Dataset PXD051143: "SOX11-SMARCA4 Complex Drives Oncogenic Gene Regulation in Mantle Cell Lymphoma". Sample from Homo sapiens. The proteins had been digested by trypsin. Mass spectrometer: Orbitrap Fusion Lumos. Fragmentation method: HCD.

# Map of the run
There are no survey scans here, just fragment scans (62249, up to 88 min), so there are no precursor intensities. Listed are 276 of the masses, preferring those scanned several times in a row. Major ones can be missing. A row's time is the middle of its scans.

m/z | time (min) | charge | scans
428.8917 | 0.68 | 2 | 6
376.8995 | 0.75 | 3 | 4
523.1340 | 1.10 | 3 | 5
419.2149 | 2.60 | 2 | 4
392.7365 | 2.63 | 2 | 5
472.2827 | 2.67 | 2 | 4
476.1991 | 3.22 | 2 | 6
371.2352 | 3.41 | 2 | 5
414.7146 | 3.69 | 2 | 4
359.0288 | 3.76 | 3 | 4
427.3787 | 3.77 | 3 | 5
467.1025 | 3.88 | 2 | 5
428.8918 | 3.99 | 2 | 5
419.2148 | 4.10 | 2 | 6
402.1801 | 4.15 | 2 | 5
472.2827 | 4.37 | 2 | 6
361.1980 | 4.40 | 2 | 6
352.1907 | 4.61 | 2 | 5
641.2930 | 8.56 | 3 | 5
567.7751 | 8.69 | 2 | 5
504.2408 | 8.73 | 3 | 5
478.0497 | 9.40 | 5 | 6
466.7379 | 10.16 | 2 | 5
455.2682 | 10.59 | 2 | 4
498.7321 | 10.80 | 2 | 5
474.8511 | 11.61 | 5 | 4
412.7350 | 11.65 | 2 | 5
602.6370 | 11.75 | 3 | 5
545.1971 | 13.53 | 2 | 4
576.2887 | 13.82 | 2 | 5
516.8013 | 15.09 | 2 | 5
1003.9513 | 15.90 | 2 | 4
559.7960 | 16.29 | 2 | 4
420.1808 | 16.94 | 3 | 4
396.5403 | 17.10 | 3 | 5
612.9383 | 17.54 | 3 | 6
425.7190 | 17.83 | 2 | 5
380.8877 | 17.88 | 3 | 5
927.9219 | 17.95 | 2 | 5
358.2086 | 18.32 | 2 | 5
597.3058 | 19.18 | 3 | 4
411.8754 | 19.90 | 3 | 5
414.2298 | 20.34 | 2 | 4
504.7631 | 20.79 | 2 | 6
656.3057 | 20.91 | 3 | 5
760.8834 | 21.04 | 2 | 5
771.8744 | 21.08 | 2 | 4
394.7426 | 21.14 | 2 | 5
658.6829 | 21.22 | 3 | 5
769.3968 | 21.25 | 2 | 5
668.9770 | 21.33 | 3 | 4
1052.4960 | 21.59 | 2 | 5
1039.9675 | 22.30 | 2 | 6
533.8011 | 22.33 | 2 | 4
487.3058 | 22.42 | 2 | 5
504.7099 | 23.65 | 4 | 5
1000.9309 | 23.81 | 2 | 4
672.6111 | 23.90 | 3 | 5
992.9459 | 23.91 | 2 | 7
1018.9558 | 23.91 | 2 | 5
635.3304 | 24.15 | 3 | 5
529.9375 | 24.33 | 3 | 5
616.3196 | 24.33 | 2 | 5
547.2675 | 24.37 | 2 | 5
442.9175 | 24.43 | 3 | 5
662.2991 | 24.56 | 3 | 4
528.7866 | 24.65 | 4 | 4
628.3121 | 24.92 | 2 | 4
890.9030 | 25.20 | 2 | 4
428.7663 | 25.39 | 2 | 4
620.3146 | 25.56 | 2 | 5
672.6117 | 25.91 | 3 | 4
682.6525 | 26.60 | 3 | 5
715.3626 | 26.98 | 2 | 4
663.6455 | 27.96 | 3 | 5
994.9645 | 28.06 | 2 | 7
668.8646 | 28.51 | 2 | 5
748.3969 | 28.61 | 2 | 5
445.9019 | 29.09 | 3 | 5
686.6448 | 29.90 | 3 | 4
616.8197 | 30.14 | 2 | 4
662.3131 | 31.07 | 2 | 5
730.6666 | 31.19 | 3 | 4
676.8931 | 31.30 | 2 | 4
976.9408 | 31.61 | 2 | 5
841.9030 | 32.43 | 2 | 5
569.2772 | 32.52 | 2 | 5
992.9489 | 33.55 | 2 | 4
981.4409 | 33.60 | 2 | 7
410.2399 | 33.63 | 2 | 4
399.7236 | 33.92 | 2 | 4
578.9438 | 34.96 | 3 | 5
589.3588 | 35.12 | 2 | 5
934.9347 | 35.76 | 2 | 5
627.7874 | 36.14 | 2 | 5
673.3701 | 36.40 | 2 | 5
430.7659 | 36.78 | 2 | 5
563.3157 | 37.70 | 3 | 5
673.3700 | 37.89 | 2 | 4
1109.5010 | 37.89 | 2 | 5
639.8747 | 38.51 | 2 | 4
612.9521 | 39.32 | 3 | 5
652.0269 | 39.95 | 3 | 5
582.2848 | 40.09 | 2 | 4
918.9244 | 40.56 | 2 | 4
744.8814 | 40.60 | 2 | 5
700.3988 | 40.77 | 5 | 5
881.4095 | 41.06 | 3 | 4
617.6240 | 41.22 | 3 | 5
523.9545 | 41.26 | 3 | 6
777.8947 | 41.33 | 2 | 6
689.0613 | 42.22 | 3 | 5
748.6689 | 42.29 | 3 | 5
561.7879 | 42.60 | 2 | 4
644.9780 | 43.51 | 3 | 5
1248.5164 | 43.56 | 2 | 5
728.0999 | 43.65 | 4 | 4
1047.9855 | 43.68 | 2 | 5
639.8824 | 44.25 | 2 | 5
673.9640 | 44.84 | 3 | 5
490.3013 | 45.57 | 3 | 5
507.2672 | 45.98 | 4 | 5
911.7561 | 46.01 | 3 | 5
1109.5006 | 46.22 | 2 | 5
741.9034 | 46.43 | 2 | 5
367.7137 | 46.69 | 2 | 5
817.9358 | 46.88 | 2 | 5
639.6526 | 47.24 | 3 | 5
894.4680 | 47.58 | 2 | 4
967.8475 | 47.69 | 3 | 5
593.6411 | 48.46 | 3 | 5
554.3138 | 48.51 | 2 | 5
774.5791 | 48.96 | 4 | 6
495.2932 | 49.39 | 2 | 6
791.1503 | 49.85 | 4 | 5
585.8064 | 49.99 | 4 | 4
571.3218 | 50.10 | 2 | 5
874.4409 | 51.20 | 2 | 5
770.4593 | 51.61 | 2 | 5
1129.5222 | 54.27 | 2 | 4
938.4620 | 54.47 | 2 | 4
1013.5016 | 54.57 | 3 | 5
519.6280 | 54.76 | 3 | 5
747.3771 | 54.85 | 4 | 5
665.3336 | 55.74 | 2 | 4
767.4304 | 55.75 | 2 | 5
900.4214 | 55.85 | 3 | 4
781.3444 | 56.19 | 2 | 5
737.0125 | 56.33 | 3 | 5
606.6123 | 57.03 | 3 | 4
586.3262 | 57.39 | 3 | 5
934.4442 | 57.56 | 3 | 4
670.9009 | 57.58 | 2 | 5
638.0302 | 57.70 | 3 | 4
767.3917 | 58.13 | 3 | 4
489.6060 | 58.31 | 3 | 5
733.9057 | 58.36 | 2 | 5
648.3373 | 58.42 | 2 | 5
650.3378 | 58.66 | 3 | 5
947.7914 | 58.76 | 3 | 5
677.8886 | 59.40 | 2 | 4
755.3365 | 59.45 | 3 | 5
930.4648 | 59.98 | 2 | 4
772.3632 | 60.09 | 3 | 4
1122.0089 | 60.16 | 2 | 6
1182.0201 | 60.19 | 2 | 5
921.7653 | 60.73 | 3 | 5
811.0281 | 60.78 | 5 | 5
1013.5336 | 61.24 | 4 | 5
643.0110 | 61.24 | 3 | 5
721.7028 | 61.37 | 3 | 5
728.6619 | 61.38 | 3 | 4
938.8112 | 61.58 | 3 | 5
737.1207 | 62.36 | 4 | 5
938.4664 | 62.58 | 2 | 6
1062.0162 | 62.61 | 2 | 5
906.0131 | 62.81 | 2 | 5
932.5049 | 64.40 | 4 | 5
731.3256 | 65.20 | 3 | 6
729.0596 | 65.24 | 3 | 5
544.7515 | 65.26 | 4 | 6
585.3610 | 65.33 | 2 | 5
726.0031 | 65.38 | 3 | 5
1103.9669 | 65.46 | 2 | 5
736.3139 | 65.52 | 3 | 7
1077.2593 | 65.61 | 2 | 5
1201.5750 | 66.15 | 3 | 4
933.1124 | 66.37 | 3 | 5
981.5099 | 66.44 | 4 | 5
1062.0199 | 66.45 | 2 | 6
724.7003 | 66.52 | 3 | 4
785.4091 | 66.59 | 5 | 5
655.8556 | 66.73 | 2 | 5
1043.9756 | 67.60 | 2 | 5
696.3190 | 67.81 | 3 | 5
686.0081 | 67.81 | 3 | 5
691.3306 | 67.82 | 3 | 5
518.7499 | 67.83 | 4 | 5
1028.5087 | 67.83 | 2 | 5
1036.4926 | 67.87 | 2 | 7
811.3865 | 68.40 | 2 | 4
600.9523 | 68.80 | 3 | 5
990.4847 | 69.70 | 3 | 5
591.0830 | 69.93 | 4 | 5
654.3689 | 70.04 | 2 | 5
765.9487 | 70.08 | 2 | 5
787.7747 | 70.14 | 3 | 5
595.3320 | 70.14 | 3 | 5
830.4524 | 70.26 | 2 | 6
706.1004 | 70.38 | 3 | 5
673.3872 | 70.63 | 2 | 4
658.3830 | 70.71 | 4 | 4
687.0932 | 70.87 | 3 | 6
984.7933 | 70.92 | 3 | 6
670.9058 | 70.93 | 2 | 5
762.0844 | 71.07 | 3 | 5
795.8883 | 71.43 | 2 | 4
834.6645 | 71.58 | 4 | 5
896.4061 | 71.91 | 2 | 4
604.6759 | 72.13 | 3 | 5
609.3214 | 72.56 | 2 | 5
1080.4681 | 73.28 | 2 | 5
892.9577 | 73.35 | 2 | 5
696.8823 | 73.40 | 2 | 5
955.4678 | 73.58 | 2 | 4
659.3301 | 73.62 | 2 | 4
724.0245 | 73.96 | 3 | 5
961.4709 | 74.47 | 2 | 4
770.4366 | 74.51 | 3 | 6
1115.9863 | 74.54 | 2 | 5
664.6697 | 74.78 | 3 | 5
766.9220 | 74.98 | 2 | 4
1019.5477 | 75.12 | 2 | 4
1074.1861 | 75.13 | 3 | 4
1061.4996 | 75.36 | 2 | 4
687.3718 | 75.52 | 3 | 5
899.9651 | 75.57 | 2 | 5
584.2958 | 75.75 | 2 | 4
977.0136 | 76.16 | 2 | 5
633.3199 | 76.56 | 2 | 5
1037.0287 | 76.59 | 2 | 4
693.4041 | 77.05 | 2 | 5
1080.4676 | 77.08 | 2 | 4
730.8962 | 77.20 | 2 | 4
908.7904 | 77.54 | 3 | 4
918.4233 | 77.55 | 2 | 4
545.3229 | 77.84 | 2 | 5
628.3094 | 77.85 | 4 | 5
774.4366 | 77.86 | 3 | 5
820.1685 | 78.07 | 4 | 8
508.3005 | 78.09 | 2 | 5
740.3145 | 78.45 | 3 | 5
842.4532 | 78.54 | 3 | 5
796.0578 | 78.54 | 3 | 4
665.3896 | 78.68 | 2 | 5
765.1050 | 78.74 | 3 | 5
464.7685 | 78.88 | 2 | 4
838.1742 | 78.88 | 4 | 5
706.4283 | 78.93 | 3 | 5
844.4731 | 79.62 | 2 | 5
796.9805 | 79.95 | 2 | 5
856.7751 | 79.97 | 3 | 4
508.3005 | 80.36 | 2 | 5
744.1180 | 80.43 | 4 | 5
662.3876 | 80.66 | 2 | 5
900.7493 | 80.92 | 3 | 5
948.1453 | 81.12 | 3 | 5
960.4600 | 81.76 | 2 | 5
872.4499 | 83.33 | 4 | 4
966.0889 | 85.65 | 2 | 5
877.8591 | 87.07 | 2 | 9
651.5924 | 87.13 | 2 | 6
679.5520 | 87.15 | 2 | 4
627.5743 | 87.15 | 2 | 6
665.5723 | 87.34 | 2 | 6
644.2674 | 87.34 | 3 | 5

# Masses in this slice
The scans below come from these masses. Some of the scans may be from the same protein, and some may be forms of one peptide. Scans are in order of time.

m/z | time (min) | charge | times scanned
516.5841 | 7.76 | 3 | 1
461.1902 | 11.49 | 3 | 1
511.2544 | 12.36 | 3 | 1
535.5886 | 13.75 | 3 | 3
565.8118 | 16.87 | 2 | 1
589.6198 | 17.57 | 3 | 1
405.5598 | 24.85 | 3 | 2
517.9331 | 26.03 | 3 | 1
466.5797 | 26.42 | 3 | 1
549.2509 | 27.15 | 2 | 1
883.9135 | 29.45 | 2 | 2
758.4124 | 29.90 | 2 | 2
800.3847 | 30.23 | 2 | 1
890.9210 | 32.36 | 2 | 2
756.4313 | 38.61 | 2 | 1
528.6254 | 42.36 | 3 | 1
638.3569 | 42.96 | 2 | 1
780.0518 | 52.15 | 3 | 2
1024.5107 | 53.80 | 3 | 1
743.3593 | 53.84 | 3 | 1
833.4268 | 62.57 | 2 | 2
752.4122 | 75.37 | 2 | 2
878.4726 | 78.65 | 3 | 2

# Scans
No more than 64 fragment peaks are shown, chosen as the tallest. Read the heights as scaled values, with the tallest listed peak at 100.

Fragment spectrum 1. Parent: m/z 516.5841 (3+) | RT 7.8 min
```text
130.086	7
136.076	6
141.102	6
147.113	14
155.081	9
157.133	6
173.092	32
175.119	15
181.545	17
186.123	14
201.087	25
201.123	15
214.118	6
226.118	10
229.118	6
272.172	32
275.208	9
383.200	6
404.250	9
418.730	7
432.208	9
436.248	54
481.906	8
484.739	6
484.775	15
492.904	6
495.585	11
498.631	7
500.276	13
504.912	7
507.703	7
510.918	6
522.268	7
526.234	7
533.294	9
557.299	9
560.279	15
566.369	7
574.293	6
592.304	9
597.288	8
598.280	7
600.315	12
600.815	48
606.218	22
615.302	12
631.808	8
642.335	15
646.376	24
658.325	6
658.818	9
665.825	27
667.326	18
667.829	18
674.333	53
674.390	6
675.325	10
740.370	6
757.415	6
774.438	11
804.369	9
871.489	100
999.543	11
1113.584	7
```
What it could be:
* AEM[Oxidation]SNGAPQELEKK | near certain, 99%
Protein: Zinc finger protein Aiolos (IKZF3, Q9UKT9)
Annotation: 130.086: y1-NH3 | 147.113: y1 | 173.092: a2 | 201.087: b2 | 226.118: int. PQ | 275.208: y2 | 404.250: y3 | 436.248: y7^2 | 492.904: y13^3 | 500.276: y9^2 | 557.299: y10^2 | 592.304: y11-NH3^2 | 597.288: int. PQELE | 600.815: y11^2 | 606.218: b6 | 642.335: y12-CH4SO^2 | 646.376: y5 | 665.825: y12-NH3^2 | 674.333: y12^2 | 757.415: y6-NH3 | 774.438: y6 | 871.489: y7 | 999.543: y9 | 1113.584: y10

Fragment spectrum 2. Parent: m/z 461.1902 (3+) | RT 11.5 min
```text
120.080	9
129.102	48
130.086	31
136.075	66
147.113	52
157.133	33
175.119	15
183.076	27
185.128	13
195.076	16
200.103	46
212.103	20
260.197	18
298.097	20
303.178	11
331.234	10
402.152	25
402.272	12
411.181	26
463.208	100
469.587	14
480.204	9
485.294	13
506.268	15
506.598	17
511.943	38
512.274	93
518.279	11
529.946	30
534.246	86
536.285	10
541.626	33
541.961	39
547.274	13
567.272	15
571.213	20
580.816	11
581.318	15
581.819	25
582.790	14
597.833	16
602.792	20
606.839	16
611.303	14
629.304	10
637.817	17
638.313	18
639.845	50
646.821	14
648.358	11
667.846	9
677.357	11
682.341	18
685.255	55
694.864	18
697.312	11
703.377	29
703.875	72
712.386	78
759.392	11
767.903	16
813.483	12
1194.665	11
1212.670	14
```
What it could be:
* C[Carbamidomethyl]HLC[Carbamidomethyl]NYAC[Carbamidomethyl]QR | near certain, 99%
Protein: Zinc finger protein Aiolos (IKZF3, Q9UKT9)
Annotation: 136.075: Imm-Y | 175.119: y1 | 298.097: b2 | 303.178: y2 | 411.181: b3 | 463.208: y3 | 534.246: y4 | 571.213: b4 | 685.255: b5 | 697.312: y5

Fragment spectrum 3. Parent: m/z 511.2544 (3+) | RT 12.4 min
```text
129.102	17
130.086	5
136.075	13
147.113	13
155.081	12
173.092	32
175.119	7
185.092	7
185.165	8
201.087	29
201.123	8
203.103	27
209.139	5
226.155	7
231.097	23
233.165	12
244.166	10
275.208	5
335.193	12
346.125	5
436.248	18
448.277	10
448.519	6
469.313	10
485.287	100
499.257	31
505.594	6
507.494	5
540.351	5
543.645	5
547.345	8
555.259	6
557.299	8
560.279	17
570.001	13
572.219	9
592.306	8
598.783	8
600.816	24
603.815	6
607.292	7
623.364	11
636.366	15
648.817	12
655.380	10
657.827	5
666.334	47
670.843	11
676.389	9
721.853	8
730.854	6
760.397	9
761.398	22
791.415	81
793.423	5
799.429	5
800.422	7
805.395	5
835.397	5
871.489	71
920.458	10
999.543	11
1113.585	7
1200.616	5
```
Against scan 1, the neutral mass is about 15.99 Da lighter. Shared peaks include scan 1's y1, y2, y7, y7^2, y9, y10, y10^2 and y11^2. Moved by the same mass, divided by the ion's charge: that scan's y12^2 to 666.334.
What it could be:
* AEMSNGAPQELEKK | near certain, 99%
Protein: Zinc finger protein Aiolos (IKZF3, Q9UKT9)
Annotation: 129.102: y1-H2O | 130.086: y1-NH3 | 147.113: y1 | 173.092: a2 | 201.087: b2 | 275.208: y2 | 436.248: y7^2 | 557.299: y10^2 | 572.219: b6-H2O | 592.306: y11-NH3^2 | 600.816: y11^2 | 657.827: y12-NH3^2 | 666.334: y12^2 | 721.853: y13-H2O^2 | 730.854: y13^2 | 871.489: y7 | 999.543: y9 | 1113.585: y10 | 1200.616: y11

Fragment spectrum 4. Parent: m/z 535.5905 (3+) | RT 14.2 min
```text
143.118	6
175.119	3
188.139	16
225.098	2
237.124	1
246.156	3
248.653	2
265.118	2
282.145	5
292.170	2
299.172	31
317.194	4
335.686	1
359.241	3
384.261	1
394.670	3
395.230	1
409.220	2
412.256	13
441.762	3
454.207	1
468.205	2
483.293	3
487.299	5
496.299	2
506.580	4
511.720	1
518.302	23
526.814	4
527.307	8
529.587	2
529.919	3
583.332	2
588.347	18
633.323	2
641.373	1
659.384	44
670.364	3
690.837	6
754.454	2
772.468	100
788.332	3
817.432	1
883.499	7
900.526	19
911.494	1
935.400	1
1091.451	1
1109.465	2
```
What it could be:
* SHDRYEFSSHIAR | very likely, 90%
Protein: Zinc finger protein Aiolos (IKZF3, Q9UKT9)
Annotation: 175.119: y1 | 225.098: b2 | 246.156: y2 | 248.653: y4^2 | 292.170: y5^2 | 335.686: y6^2 | 359.241: y3 | 394.670: b6^2 | 409.220: y7^2 | 468.205: b7^2 | 496.299: y4 | 506.580: y12^3 | 511.720: b8^2 | 529.587: p-H2O^3 | 529.919: p-NH3^3 | 583.332: y5 | 633.323: y10^2 | 670.364: y6 | 690.837: y11^2 | 788.332: b6 | 817.432: y7 | 935.400: b7 | 1091.451: b9-H2O | 1109.465: b9

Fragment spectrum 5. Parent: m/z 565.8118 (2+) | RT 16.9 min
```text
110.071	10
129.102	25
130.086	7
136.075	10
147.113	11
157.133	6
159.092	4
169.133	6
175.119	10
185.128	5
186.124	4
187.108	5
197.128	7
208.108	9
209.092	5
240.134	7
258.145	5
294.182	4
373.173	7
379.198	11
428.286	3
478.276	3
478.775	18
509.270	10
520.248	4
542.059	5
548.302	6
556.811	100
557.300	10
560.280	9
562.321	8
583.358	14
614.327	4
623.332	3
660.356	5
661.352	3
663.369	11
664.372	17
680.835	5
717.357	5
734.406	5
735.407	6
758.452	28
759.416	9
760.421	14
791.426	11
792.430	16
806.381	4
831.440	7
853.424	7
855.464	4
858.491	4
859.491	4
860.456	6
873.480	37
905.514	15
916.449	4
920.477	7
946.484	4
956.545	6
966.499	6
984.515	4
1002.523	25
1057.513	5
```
What it could be:
* KEREAELGAK | very likely, 90%
Protein: Polyadenylate-binding protein 4 (PABPC4, Q13310)
Annotation: 129.102: y1-H2O | 130.086: y1-NH3 | 147.113: y1 | 240.134: b2-H2O | 258.145: b2 | 556.811: p-H2O^2 | 557.300: p-NH3^2 | 614.327: b5 | 855.464: y8-H2O | 873.480: y8 | 966.499: b9-H2O | 984.515: b9 | 1002.523: y9

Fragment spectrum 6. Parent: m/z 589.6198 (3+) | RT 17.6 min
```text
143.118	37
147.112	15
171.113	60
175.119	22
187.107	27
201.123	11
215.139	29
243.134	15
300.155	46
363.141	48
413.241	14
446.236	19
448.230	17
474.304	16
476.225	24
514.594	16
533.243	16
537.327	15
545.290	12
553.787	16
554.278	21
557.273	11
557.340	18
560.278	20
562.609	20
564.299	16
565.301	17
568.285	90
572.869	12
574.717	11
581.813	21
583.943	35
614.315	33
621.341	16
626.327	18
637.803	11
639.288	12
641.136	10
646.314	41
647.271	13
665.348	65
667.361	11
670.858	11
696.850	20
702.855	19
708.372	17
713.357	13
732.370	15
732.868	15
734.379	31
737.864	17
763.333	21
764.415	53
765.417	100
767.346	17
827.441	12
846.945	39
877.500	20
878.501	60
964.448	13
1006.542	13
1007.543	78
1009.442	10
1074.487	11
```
What it could be:
* [Gln->pyro-Glu]-QNHIYQQNHM[Oxidation]VLSR | near certain, 99%
Protein: Zinc finger protein Aiolos (IKZF3, Q9UKT9)
Annotation: 175.119: y1 | 363.141: b3 | 448.230: a4 | 474.304: y4 | 476.225: b4 | 514.594: y12^3 | 557.340: y5-CH4SO | 568.285: p-CH4SO^3 | 583.943: p-NH3^3 | 614.315: y10-CH4SO^2 | 621.341: y5 | 637.803: y10-NH3^2 | 639.288: b5 | 646.314: y10^2 | 647.271: b10^2 | 670.858: y11-CH4SO^2 | 702.855: y11^2 | 767.346: b6 | 1009.442: b8
Probable co-eluting peptide: AVEIVTSTSAAK, charge 2, m/z 588.83; its peaks: 147.112: y1 | 171.113: b2 | 300.155: b3 | 413.241: b4 | 564.299: y6 | 665.348: y7 | 764.415: y8 | 877.500: y9 | 1006.542: y10

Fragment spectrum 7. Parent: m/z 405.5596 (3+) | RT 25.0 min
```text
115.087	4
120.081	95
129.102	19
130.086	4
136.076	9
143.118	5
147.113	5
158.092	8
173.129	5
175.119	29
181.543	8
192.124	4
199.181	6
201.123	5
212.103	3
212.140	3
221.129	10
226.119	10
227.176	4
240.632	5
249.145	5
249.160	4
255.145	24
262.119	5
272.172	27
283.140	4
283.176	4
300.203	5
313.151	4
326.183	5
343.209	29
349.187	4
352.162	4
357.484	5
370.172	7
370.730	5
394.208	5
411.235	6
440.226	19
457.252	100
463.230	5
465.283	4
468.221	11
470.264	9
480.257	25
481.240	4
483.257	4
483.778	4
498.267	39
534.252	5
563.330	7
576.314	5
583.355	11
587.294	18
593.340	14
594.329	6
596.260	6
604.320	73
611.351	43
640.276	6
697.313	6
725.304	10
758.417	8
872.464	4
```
What it could be:
* KGPQSLFNAPR | near certain, 99%
Protein: 28S rRNA (cytosine(4447)-C(5))-methyltransferase (NOP2, P46087)
Annotation: 120.081: Imm-F | 158.092: y1-NH3 | 173.129: int. SL-CO | 175.119: y1 | 201.123: int. SL | 226.119: int. PQ | 240.632: b5-H2O^2 | 255.145: y2-NH3 | 262.119: int. FN | 272.172: y2 | 283.140: int. GPQ | 283.176: b3 | 313.151: int. PQS | 326.183: y3-NH3 | 343.209: y3 | 370.172: int. GPQS | 394.208: b4-NH3 | 411.235: b4 | 440.226: y4-NH3 | 457.252: y4 | 480.257: b5-H2O | 481.240: b5-NH3 | 498.267: b5 | 583.355: a6 | 587.294: y5-NH3 | 593.340: b6-H2O | 594.329: b6-NH3 | 604.320: y5 | 611.351: b6 | 758.417: b7 | 872.464: b8

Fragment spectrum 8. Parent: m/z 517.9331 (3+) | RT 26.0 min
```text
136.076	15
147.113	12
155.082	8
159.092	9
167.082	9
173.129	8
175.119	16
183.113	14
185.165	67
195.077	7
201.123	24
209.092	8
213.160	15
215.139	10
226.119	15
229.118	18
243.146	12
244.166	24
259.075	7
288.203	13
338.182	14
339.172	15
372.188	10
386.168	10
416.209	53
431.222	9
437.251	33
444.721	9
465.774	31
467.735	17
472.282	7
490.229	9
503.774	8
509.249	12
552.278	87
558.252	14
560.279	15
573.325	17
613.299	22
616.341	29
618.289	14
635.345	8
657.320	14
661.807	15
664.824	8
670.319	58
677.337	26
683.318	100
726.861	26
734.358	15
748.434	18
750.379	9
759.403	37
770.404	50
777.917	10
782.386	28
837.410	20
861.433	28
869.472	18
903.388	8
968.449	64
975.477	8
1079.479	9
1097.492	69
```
What it could be:
* VINKEGEVMDVYR | near certain, 99%
Protein: Zinc finger protein Aiolos (IKZF3, Q9UKT9)
Annotation: 136.076: Imm-Y | 175.119: y1 | 185.165: a2 | 201.123: int. EV-CO | 213.160: b2 | 229.118: int. EV | 243.146: int. NK | 338.182: y2 | 372.188: int. NKE | 437.251: y3 | 552.278: y4 | 613.299: y10^2 | 661.807: y11-NH3^2 | 670.319: y11^2 | 683.318: y5 | 726.861: y12^2 | 770.404: b7 | 782.386: y6 | 869.472: b8 | 968.449: y8 | 1079.479: y9-H2O | 1097.492: y9

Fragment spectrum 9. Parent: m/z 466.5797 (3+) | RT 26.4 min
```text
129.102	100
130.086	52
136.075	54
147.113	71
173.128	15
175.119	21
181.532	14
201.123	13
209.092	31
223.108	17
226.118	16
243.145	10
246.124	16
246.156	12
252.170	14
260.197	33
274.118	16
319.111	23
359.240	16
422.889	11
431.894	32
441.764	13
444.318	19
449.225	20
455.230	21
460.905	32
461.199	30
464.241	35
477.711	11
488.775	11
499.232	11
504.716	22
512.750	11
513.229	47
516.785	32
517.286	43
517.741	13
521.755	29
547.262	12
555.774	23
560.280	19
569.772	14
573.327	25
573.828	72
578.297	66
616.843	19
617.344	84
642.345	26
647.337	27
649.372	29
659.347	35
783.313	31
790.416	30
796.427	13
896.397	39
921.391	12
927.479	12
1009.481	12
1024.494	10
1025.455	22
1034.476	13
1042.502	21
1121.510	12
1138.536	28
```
What it could be:
* RWGFSFDEILK | very likely, 90%
Protein: Regulator of G-protein signaling 6 (RGS6, P49758)
Annotation: 129.102: y1-H2O | 130.086: y1-NH3 | 147.113: y1 | 260.197: y2 | 460.905: p-NH3^3 | 504.716: b8-NH3^2 | 513.229: b8^2 | 569.772: b9^2 | 617.344: y5 | 896.397: b7 | 1025.455: b8 | 1121.510: b9-NH3 | 1138.536: b9

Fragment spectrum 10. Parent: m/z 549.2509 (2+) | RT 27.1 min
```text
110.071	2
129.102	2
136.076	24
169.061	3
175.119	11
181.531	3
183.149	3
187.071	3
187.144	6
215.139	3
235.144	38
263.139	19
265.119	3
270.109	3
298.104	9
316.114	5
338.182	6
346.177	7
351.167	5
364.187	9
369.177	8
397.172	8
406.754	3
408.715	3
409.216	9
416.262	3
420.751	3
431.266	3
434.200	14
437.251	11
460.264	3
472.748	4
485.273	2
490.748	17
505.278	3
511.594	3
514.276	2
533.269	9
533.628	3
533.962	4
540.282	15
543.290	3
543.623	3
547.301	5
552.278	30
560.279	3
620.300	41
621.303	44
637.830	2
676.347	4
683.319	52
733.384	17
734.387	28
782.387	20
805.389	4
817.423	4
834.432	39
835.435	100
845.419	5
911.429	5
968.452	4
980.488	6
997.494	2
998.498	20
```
Relative to scan 8, the neutral mass is about 454.29 Da lighter. Shared peaks include that scan's y1, y2, y3, y4, y5, y6 and y8. Moved by the same mass: that scan's b7 to 316.114 (b3 here).
What it could be:
* EGEVMDVYR | near certain, 99%
Protein: Zinc finger protein Aiolos (IKZF3, Q9UKT9)
Annotation: 136.076: Imm-Y | 169.061: b2-H2O | 175.119: y1 | 187.071: b2 | 298.104: b3-H2O | 316.114: b3 | 338.182: y2 | 397.172: b4-H2O | 437.251: y3 | 552.278: y4 | 683.319: y5 | 782.387: y6 | 911.429: y7 | 968.452: y8
Probable co-eluting peptide: VYTLSVSGDR, charge 2, m/z 548.79; its peaks: 263.139: b2 | 364.187: b3 | 434.200: y4 | 533.269: y5 | 620.300: y6 | 733.384: y7 | 834.432: y8 | 997.494: y9

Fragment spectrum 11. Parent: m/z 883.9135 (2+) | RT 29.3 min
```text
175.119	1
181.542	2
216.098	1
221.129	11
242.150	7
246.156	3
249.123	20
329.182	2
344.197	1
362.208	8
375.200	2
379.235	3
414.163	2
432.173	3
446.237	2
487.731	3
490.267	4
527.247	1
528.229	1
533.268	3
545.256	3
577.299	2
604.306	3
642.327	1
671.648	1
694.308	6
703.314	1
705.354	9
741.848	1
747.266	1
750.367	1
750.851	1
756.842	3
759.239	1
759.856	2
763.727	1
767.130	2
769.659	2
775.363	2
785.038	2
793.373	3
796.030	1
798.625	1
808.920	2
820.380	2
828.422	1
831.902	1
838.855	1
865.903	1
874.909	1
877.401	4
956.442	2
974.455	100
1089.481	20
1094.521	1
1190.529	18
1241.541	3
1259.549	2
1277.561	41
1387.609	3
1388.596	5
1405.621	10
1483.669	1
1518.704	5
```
What it could be:
* TFLQSTDPGDTASAEAR | near certain, 99%
Protein: Zinc finger protein Aiolos (IKZF3, Q9UKT9)
Annotation: 175.119: y1 | 216.098: int. QS | 221.129: a2 | 242.150: int. LQ | 246.156: y2 | 249.123: b2 | 329.182: int. LQS | 344.197: b3-H2O | 362.208: b3 | 375.200: y3 | 432.173: int. QSTD | 446.237: y4 | 487.731: y10^2 | 490.267: b4 | 533.268: y5 | 577.299: b5 | 604.306: y6 | 694.308: y14-H2O^2 | 703.314: y14^2 | 705.354: y7 | 750.851: y15-H2O^2 | 759.856: y15^2 | 775.363: b7-H2O | 793.373: b7 | 820.380: y8 | 874.909: p-H2O^2 | 877.401: y9 | 956.442: y10-H2O | 974.455: y10 | 1089.481: y11 | 1190.529: y12 | 1259.549: y13-H2O | 1277.561: y13 | 1387.609: y14-H2O | 1388.596: y14-NH3 | 1405.621: y14 | 1518.704: y15

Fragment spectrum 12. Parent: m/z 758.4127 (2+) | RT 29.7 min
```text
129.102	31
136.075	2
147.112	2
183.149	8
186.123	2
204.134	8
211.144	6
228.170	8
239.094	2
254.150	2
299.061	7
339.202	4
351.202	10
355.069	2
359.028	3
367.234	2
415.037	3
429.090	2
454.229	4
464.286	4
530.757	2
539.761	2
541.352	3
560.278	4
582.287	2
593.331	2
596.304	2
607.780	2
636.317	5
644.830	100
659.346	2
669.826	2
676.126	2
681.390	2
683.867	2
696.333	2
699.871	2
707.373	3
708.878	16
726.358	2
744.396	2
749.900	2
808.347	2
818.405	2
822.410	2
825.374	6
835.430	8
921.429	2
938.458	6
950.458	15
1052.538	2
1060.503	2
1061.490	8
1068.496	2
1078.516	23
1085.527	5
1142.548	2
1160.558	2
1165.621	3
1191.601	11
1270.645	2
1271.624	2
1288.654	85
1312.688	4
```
What it could be:
* VKPLQDQNELFGK | near certain, 99%
Protein: Splicing factor 3A subunit 3 (SF3A3, Q12874)
Annotation: 129.102: y1-H2O | 147.112: y1 | 186.123: y2-H2O | 204.134: y2 | 211.144: b2-NH3 | 228.170: b2 | 339.202: int. PLQ | 351.202: y3 | 454.229: int. PLQD | 464.286: y4 | 530.757: y9-H2O^2 | 539.761: y9^2 | 582.287: int. PLQDQ | 593.331: y5 | 596.304: y10^2 | 636.317: y11-NH3^2 | 644.830: y11^2 | 681.390: b6 | 696.333: int. PLQDQN | 699.871: y12-H2O^2 | 707.373: y6 | 708.878: y12^2 | 749.900: p-NH3^2 | 818.405: y7-NH3 | 835.430: y7 | 950.458: y8 | 1052.538: b9 | 1060.503: y9-H2O | 1061.490: y9-NH3 | 1078.516: y9 | 1165.621: b10 | 1191.601: y10 | 1270.645: y11-H2O | 1271.624: y11-NH3 | 1288.654: y11 | 1312.688: b11

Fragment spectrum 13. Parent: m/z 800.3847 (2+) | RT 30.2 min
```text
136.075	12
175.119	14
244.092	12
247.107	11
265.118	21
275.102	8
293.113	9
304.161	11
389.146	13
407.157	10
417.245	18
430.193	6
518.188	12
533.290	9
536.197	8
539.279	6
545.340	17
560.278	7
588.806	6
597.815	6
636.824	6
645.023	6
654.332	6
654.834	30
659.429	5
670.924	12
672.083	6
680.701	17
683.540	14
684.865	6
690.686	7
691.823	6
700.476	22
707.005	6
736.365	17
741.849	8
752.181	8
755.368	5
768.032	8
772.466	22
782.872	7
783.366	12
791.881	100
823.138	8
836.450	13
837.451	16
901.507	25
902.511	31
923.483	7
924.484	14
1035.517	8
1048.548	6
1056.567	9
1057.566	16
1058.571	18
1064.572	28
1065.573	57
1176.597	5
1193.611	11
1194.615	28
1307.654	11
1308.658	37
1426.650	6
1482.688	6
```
What it could be:
* EYNEYENIKLER | near certain, 99%
Protein: Zinc finger protein Aiolos (IKZF3, Q9UKT9)
Annotation: 136.075: Imm-Y | 175.119: y1 | 244.092: int. NE | 265.118: a2 | 275.102: b2-H2O | 293.113: b2 | 304.161: y2 | 389.146: b3-H2O | 407.157: b3 | 417.245: y3 | 518.188: b4-H2O | 536.197: b4 | 545.340: y4 | 654.332: y10^2 | 772.466: y6 | 901.507: y7 | 1064.572: y8 | 1176.597: y9-NH3 | 1193.611: y9 | 1307.654: y10

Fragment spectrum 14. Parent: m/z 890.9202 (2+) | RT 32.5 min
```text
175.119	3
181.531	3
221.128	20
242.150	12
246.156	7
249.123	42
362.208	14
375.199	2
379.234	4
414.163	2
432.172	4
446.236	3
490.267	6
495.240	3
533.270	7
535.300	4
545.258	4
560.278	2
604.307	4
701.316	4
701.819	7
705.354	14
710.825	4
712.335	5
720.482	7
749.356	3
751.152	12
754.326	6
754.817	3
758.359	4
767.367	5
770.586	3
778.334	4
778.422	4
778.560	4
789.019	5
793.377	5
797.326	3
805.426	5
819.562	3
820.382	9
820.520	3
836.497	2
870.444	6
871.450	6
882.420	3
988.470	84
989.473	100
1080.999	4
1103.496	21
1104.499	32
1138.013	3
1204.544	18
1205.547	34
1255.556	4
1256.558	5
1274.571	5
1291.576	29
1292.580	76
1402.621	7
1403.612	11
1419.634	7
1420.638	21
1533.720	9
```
What it could be: unassigned

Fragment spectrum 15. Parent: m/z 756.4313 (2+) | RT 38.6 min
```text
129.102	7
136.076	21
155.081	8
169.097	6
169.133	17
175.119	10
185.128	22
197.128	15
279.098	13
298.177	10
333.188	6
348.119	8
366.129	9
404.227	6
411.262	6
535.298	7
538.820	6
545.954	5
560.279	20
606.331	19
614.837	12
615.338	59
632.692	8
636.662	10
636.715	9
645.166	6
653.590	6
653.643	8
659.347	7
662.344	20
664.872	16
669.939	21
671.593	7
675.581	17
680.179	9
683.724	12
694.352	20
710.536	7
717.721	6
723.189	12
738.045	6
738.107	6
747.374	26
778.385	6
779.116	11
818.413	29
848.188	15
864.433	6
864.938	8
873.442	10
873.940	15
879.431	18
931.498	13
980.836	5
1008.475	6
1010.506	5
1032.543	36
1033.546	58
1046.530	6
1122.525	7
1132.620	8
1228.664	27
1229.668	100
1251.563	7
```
What it could be:
* LAVPVTLASQQAGTR | near certain, 99%
Protein: AT-rich interactive domain-containing protein 3B (ARID3B, Q8IVW6)
Annotation: 175.119: y1 | 185.128: b2 | 298.177: int. PVT | 333.188: y3 | 404.227: y4 | 411.262: int. PVTL | 614.837: y12^2 | 747.374: y7 | 818.413: y8 | 931.498: y9 | 1032.543: y10 | 1228.664: y12

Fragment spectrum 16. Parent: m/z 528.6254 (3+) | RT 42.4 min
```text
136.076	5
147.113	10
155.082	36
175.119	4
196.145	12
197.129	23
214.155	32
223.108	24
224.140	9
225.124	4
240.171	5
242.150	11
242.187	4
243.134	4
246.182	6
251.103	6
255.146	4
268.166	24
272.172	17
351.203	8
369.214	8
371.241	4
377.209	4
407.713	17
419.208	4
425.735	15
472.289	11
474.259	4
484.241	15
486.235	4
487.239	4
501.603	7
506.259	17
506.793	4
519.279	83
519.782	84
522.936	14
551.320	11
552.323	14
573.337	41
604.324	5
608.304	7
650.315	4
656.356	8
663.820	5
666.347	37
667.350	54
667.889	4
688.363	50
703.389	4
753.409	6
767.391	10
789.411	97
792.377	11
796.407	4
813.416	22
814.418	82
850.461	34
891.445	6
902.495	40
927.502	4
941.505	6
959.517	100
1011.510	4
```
What it could be:
* SYELLKPPPIC[Propionamide]PR | toss-up, 40%
Protein: Zinc finger protein Aiolos (IKZF3, Q9UKT9), if the peptide is right
Annotation: 136.076: Imm-Y | 175.119: y1 | 223.108: a2 | 251.103: b2 | 255.146: y2-NH3 | 272.172: y2 | 377.209: y6^2 | 425.735: y7^2 | 656.356: y5 | 753.409: y6 | 850.461: y7

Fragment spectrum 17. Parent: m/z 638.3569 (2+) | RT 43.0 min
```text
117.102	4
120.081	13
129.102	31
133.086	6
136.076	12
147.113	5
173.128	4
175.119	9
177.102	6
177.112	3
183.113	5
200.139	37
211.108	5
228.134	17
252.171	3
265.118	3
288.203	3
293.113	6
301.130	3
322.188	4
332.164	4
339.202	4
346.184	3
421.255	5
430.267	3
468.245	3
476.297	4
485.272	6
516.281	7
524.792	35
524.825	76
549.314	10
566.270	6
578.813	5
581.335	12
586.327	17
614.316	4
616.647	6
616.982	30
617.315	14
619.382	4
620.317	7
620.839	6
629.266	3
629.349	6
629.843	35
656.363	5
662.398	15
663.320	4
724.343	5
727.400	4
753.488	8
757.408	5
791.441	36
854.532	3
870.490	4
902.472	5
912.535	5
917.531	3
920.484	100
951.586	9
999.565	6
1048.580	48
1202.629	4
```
What it could be:
* NLKEELQVFR | near certain, 99%
Protein: pre-mRNA 3' end processing protein WDR33 (WDR33, Q9C0J8)
Annotation: 120.081: Imm-F | 175.119: y1 | 200.139: a2 | 211.108: b2-NH3 | 228.134: b2 | 322.188: y2 | 339.202: b3-NH3 | 421.255: y3 | 468.245: b4-NH3 | 485.272: b4 | 516.281: y8-NH3^2 | 524.792: y8^2 | 549.314: y4 | 581.335: y9^2 | 614.316: b5 | 629.349: p-H2O^2 | 629.843: p-NH3^2 | 662.398: y5 | 727.400: b6 | 791.441: y6 | 902.472: y7-H2O | 920.484: y7 | 1048.580: y8

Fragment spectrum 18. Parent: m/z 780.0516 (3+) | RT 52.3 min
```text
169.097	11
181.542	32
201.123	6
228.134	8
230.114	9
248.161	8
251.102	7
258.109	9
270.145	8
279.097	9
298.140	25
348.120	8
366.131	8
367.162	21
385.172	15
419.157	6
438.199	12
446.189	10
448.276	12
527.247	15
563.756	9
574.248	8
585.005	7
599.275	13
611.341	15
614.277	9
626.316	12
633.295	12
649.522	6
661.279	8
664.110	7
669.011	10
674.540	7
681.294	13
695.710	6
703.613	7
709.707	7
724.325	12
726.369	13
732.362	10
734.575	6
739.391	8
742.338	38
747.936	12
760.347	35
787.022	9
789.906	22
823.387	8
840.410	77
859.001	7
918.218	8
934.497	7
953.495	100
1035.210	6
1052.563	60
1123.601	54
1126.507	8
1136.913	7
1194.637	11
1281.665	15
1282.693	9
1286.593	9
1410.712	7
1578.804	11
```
What it could be:
* STQEQSVPAESAAVLNDYSLTK | near certain, 99%
Protein: Zinc finger protein Aiolos (IKZF3, Q9UKT9)
Annotation: 169.097: int. PA | 201.123: int. SL | 228.134: int. LN | 230.114: int. TQ | 248.161: y2 | 251.102: int. YS | 258.109: int. QE | 279.097: int. DY | 298.140: int. PAE | 348.120: int. DYS-H2O | 366.131: int. DYS | 385.172: int. PAES | 446.189: b4 | 448.276: y4 | 527.247: int. PAESAA | 574.248: b5 | 611.341: y5 | 661.279: b6 | 726.369: y6 | 742.338: b7-H2O | 760.347: b7 | 789.906: y15^2 | 823.387: y7-NH3 | 840.410: y7 | 953.495: y8 | 1052.563: y9 | 1123.601: y10 | 1126.507: b11-H2O | 1194.637: y11 | 1281.665: y12 | 1286.593: b13 | 1410.712: y13 | 1578.804: y15

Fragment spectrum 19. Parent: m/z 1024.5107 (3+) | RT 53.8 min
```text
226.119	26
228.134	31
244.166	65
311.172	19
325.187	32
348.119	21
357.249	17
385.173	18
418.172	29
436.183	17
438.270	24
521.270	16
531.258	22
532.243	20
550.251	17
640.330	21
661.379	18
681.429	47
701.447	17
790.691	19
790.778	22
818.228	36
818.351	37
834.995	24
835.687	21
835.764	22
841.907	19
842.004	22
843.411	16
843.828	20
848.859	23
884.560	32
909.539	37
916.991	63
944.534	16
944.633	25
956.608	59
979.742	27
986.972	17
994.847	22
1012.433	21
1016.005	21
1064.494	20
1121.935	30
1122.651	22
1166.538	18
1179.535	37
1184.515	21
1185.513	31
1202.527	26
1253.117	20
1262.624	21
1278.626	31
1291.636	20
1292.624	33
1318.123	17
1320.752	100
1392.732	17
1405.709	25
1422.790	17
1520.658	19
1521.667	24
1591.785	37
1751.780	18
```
What it could be:
* FSNSIPQSQTGN[Deamidated]SETATPTNVDLPQVIPK | toss-up, 40%
* FSNSIPQSQ[Deamidated]TGNSETATPTNVDLPQVIPK | long shot, 20%
* FSNSIPQ[Deamidated]SQTGNSETATPTNVDLPQVIPK | long shot, 10%
The peaks do not settle the modification site.
Protein: 28S rRNA (cytosine(4447)-C(5))-methyltransferase (NOP2, P46087), if the peptide is right
Annotation (top candidate): 244.166: y2 | 325.187: int. PQV | 357.249: y3 | 418.172: b4-H2O | 436.183: b4 | 438.270: int. LPQV | 531.258: b5-H2O | 532.243: b5-NH3 | 640.330: int. PTNVDL | 681.429: y6 | 909.539: y8 | 1122.651: y10 | 1253.117: y24-H2O^2 | 1320.752: y12 | 1751.780: b17

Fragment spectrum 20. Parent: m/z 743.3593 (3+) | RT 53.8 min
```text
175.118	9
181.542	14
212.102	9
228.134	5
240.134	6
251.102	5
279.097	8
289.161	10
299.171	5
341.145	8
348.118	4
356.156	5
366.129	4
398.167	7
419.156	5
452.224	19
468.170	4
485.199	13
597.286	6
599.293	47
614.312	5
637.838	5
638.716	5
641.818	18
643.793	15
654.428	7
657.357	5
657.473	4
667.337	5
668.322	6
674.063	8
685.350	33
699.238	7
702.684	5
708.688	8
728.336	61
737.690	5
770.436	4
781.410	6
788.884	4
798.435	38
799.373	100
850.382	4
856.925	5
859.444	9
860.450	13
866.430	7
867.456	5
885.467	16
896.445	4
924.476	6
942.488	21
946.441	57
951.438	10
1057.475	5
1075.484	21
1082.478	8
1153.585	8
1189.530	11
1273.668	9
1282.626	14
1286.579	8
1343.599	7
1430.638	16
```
What it could be:
* KEELNAISGPNEFAEFYNR | near certain, 99%
Protein: Splicing factor 3A subunit 3 (SF3A3, Q12874)
Annotation: 175.118: y1 | 212.102: int. PN | 228.134: int. LN | 240.134: b2-H2O | 289.161: y2 | 299.171: int. LNA | 341.145: int. PNE | 356.156: y5-NH3^2 | 398.167: int. GPNE | 452.224: y3 | 597.286: b5-NH3 | 599.293: y4 | 614.312: b5 | 641.818: b12^2 | 643.793: y10^2 | 657.357: a6 | 667.337: b6-H2O | 668.322: b6-NH3 | 685.350: b6 | 728.336: y5 | 770.436: a7 | 781.410: b7-NH3 | 798.435: b7 | 799.373: y6 | 867.456: b8-H2O | 885.467: b8 | 924.476: b9-H2O | 942.488: b9 | 946.441: y7 | 1057.475: y8-H2O | 1075.484: y8 | 1153.585: b11 | 1189.530: y9 | 1282.626: b12 | 1286.579: y10 | 1343.599: y11 | 1430.638: y12

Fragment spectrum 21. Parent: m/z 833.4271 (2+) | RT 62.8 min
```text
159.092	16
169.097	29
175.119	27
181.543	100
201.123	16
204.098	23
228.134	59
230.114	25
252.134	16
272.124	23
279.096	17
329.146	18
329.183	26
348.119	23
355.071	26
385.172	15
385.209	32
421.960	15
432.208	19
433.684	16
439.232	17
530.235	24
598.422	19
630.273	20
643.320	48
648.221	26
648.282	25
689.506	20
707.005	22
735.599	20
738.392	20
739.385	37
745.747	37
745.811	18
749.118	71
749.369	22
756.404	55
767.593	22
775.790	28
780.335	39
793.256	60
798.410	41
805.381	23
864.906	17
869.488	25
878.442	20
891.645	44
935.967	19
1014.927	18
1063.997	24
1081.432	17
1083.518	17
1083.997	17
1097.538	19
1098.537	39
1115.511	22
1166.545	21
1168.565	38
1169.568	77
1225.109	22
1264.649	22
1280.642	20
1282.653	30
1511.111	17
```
What it could be: not identified

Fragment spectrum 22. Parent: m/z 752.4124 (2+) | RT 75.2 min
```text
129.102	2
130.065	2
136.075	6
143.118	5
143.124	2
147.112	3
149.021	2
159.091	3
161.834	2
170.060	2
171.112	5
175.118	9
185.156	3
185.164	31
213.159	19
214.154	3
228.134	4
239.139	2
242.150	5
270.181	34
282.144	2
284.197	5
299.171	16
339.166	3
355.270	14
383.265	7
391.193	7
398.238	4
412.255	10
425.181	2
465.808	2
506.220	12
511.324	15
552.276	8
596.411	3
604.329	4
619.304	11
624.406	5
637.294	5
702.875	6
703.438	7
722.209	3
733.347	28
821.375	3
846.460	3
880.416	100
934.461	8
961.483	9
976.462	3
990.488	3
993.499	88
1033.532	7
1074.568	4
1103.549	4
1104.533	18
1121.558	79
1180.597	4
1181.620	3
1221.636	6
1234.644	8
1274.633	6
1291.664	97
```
What it could be:
* VIGLQIFNIDTDR | near certain, 99%
Protein: Cell division cycle-associated protein 2 (CDCA2, Q69YH5)
Annotation: 143.118: int. IG-CO | 171.112: int. IG | 175.118: y1 | 185.164: a2 | 213.159: b2 | 214.154: int. LQ-CO | 228.134: int. NI | 242.150: int. LQ | 270.181: b3 | 284.197: int. IGL | 299.171: int. GLQ | 355.270: a4 | 383.265: b4 | 391.193: y3 | 412.255: int. IGLQ | 506.220: y4 | 511.324: b5 | 552.276: y9-H2O^2 | 596.411: a6 | 619.304: y5 | 624.406: b6 | 702.875: y12^2 | 733.347: y6 | 880.416: y7 | 993.499: y8 | 1103.549: y9-H2O | 1104.533: y9-NH3 | 1121.558: y9 | 1234.644: y10 | 1274.633: y11-NH3 | 1291.664: y11

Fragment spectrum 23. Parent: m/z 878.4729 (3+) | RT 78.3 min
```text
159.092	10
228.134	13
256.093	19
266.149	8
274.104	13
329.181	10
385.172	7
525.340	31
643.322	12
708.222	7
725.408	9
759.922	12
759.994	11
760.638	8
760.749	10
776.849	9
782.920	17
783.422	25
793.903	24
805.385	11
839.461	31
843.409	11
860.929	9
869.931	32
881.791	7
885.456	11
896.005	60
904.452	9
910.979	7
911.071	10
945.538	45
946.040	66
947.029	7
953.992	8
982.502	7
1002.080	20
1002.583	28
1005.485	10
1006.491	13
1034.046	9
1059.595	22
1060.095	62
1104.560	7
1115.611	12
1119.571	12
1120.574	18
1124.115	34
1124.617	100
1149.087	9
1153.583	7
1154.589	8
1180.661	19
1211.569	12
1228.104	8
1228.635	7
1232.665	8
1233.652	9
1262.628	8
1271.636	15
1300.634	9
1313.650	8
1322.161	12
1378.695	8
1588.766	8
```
What it could be:
* GSEIEDLVLLDEESRPVNLPPALK | very likely, 90%
Protein: CDKN2A-interacting protein (CDKN2AIP, Q9NXV6)
Annotation: 256.093: b3-H2O | 266.149: int. PPA | 274.104: b3 | 525.340: y5 | 725.408: y13^2 | 782.920: y14^2 | 783.422: y14^2+i | 839.461: y15^2 | 843.409: b8 | 896.005: y16^2 | 945.538: y17^2 | 946.040: y17^2+i | 1002.080: y18^2 | 1002.583: y18^2+i | 1059.595: y19^2 | 1115.611: y20-NH3^2 | 1124.115: y20^2 | 1180.661: y21^2 | 1313.650: b12

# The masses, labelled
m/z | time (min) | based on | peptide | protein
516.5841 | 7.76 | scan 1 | AEM[Oxidation]SNGAPQELEKK | IKZF3
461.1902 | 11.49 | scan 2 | C[Carbamidomethyl]HLC[Carbamidomethyl]NYAC[Carbamidomethyl]QR | IKZF3
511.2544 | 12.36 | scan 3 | AEMSNGAPQELEKK | IKZF3
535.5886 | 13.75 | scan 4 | SHDRYEFSSHIAR | IKZF3
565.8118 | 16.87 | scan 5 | KEREAELGAK | PABPC4
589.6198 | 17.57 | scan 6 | [Gln->pyro-Glu]-QNHIYQQNHM[Oxidation]VLSR | IKZF3
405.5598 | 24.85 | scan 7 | KGPQSLFNAPR | NOP2
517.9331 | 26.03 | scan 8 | VINKEGEVMDVYR | IKZF3
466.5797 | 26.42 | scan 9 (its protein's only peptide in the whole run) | RWGFSFDEILK | RGS6 (rests on one peptide)
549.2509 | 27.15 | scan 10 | EGEVMDVYR | IKZF3
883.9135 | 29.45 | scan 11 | TFLQSTDPGDTASAEAR | IKZF3
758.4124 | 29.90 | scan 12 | VKPLQDQNELFGK | SF3A3
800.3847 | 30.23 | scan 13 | EYNEYENIKLER | IKZF3
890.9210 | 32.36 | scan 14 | not assigned | -
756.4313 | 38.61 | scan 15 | LAVPVTLASQQAGTR | ARID3B
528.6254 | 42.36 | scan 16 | SYELLKPPPIC[Propionamide]PR (only a guess) | IKZF3, if the peptide is right
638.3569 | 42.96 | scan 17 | NLKEELQVFR | WDR33
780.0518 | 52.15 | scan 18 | STQEQSVPAESAAVLNDYSLTK | IKZF3
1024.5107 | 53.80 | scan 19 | FSNSIPQSQTGN[Deamidated]SETATPTNVDLPQVIPK (only a guess) | NOP2, if the peptide is right
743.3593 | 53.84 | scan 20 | KEELNAISGPNEFAEFYNR | SF3A3
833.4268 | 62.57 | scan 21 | not assigned | -
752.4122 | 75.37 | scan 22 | VIGLQIFNIDTDR | CDCA2
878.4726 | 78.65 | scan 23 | GSEIEDLVLLDEESRPVNLPPALK | CDKN2AIP

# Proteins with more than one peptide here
- Scans 1, 2, 3, 4, 6, 8, 10, 11, 13 and 18: 9 peptides of Zinc finger protein Aiolos (IKZF3, Q9UKT9). These scans cover residues 12-33, 92-103, 176-185, 226-242, 349-362, 397-410, 441-453 and 489-501 of its 509 residues. Scan 16 may belong here too.
- Scans 12 and 20: 2 peptides of Splicing factor 3A subunit 3 (SF3A3, Q12874). These scans cover residues 69-87 and 200-212 of its 501 residues.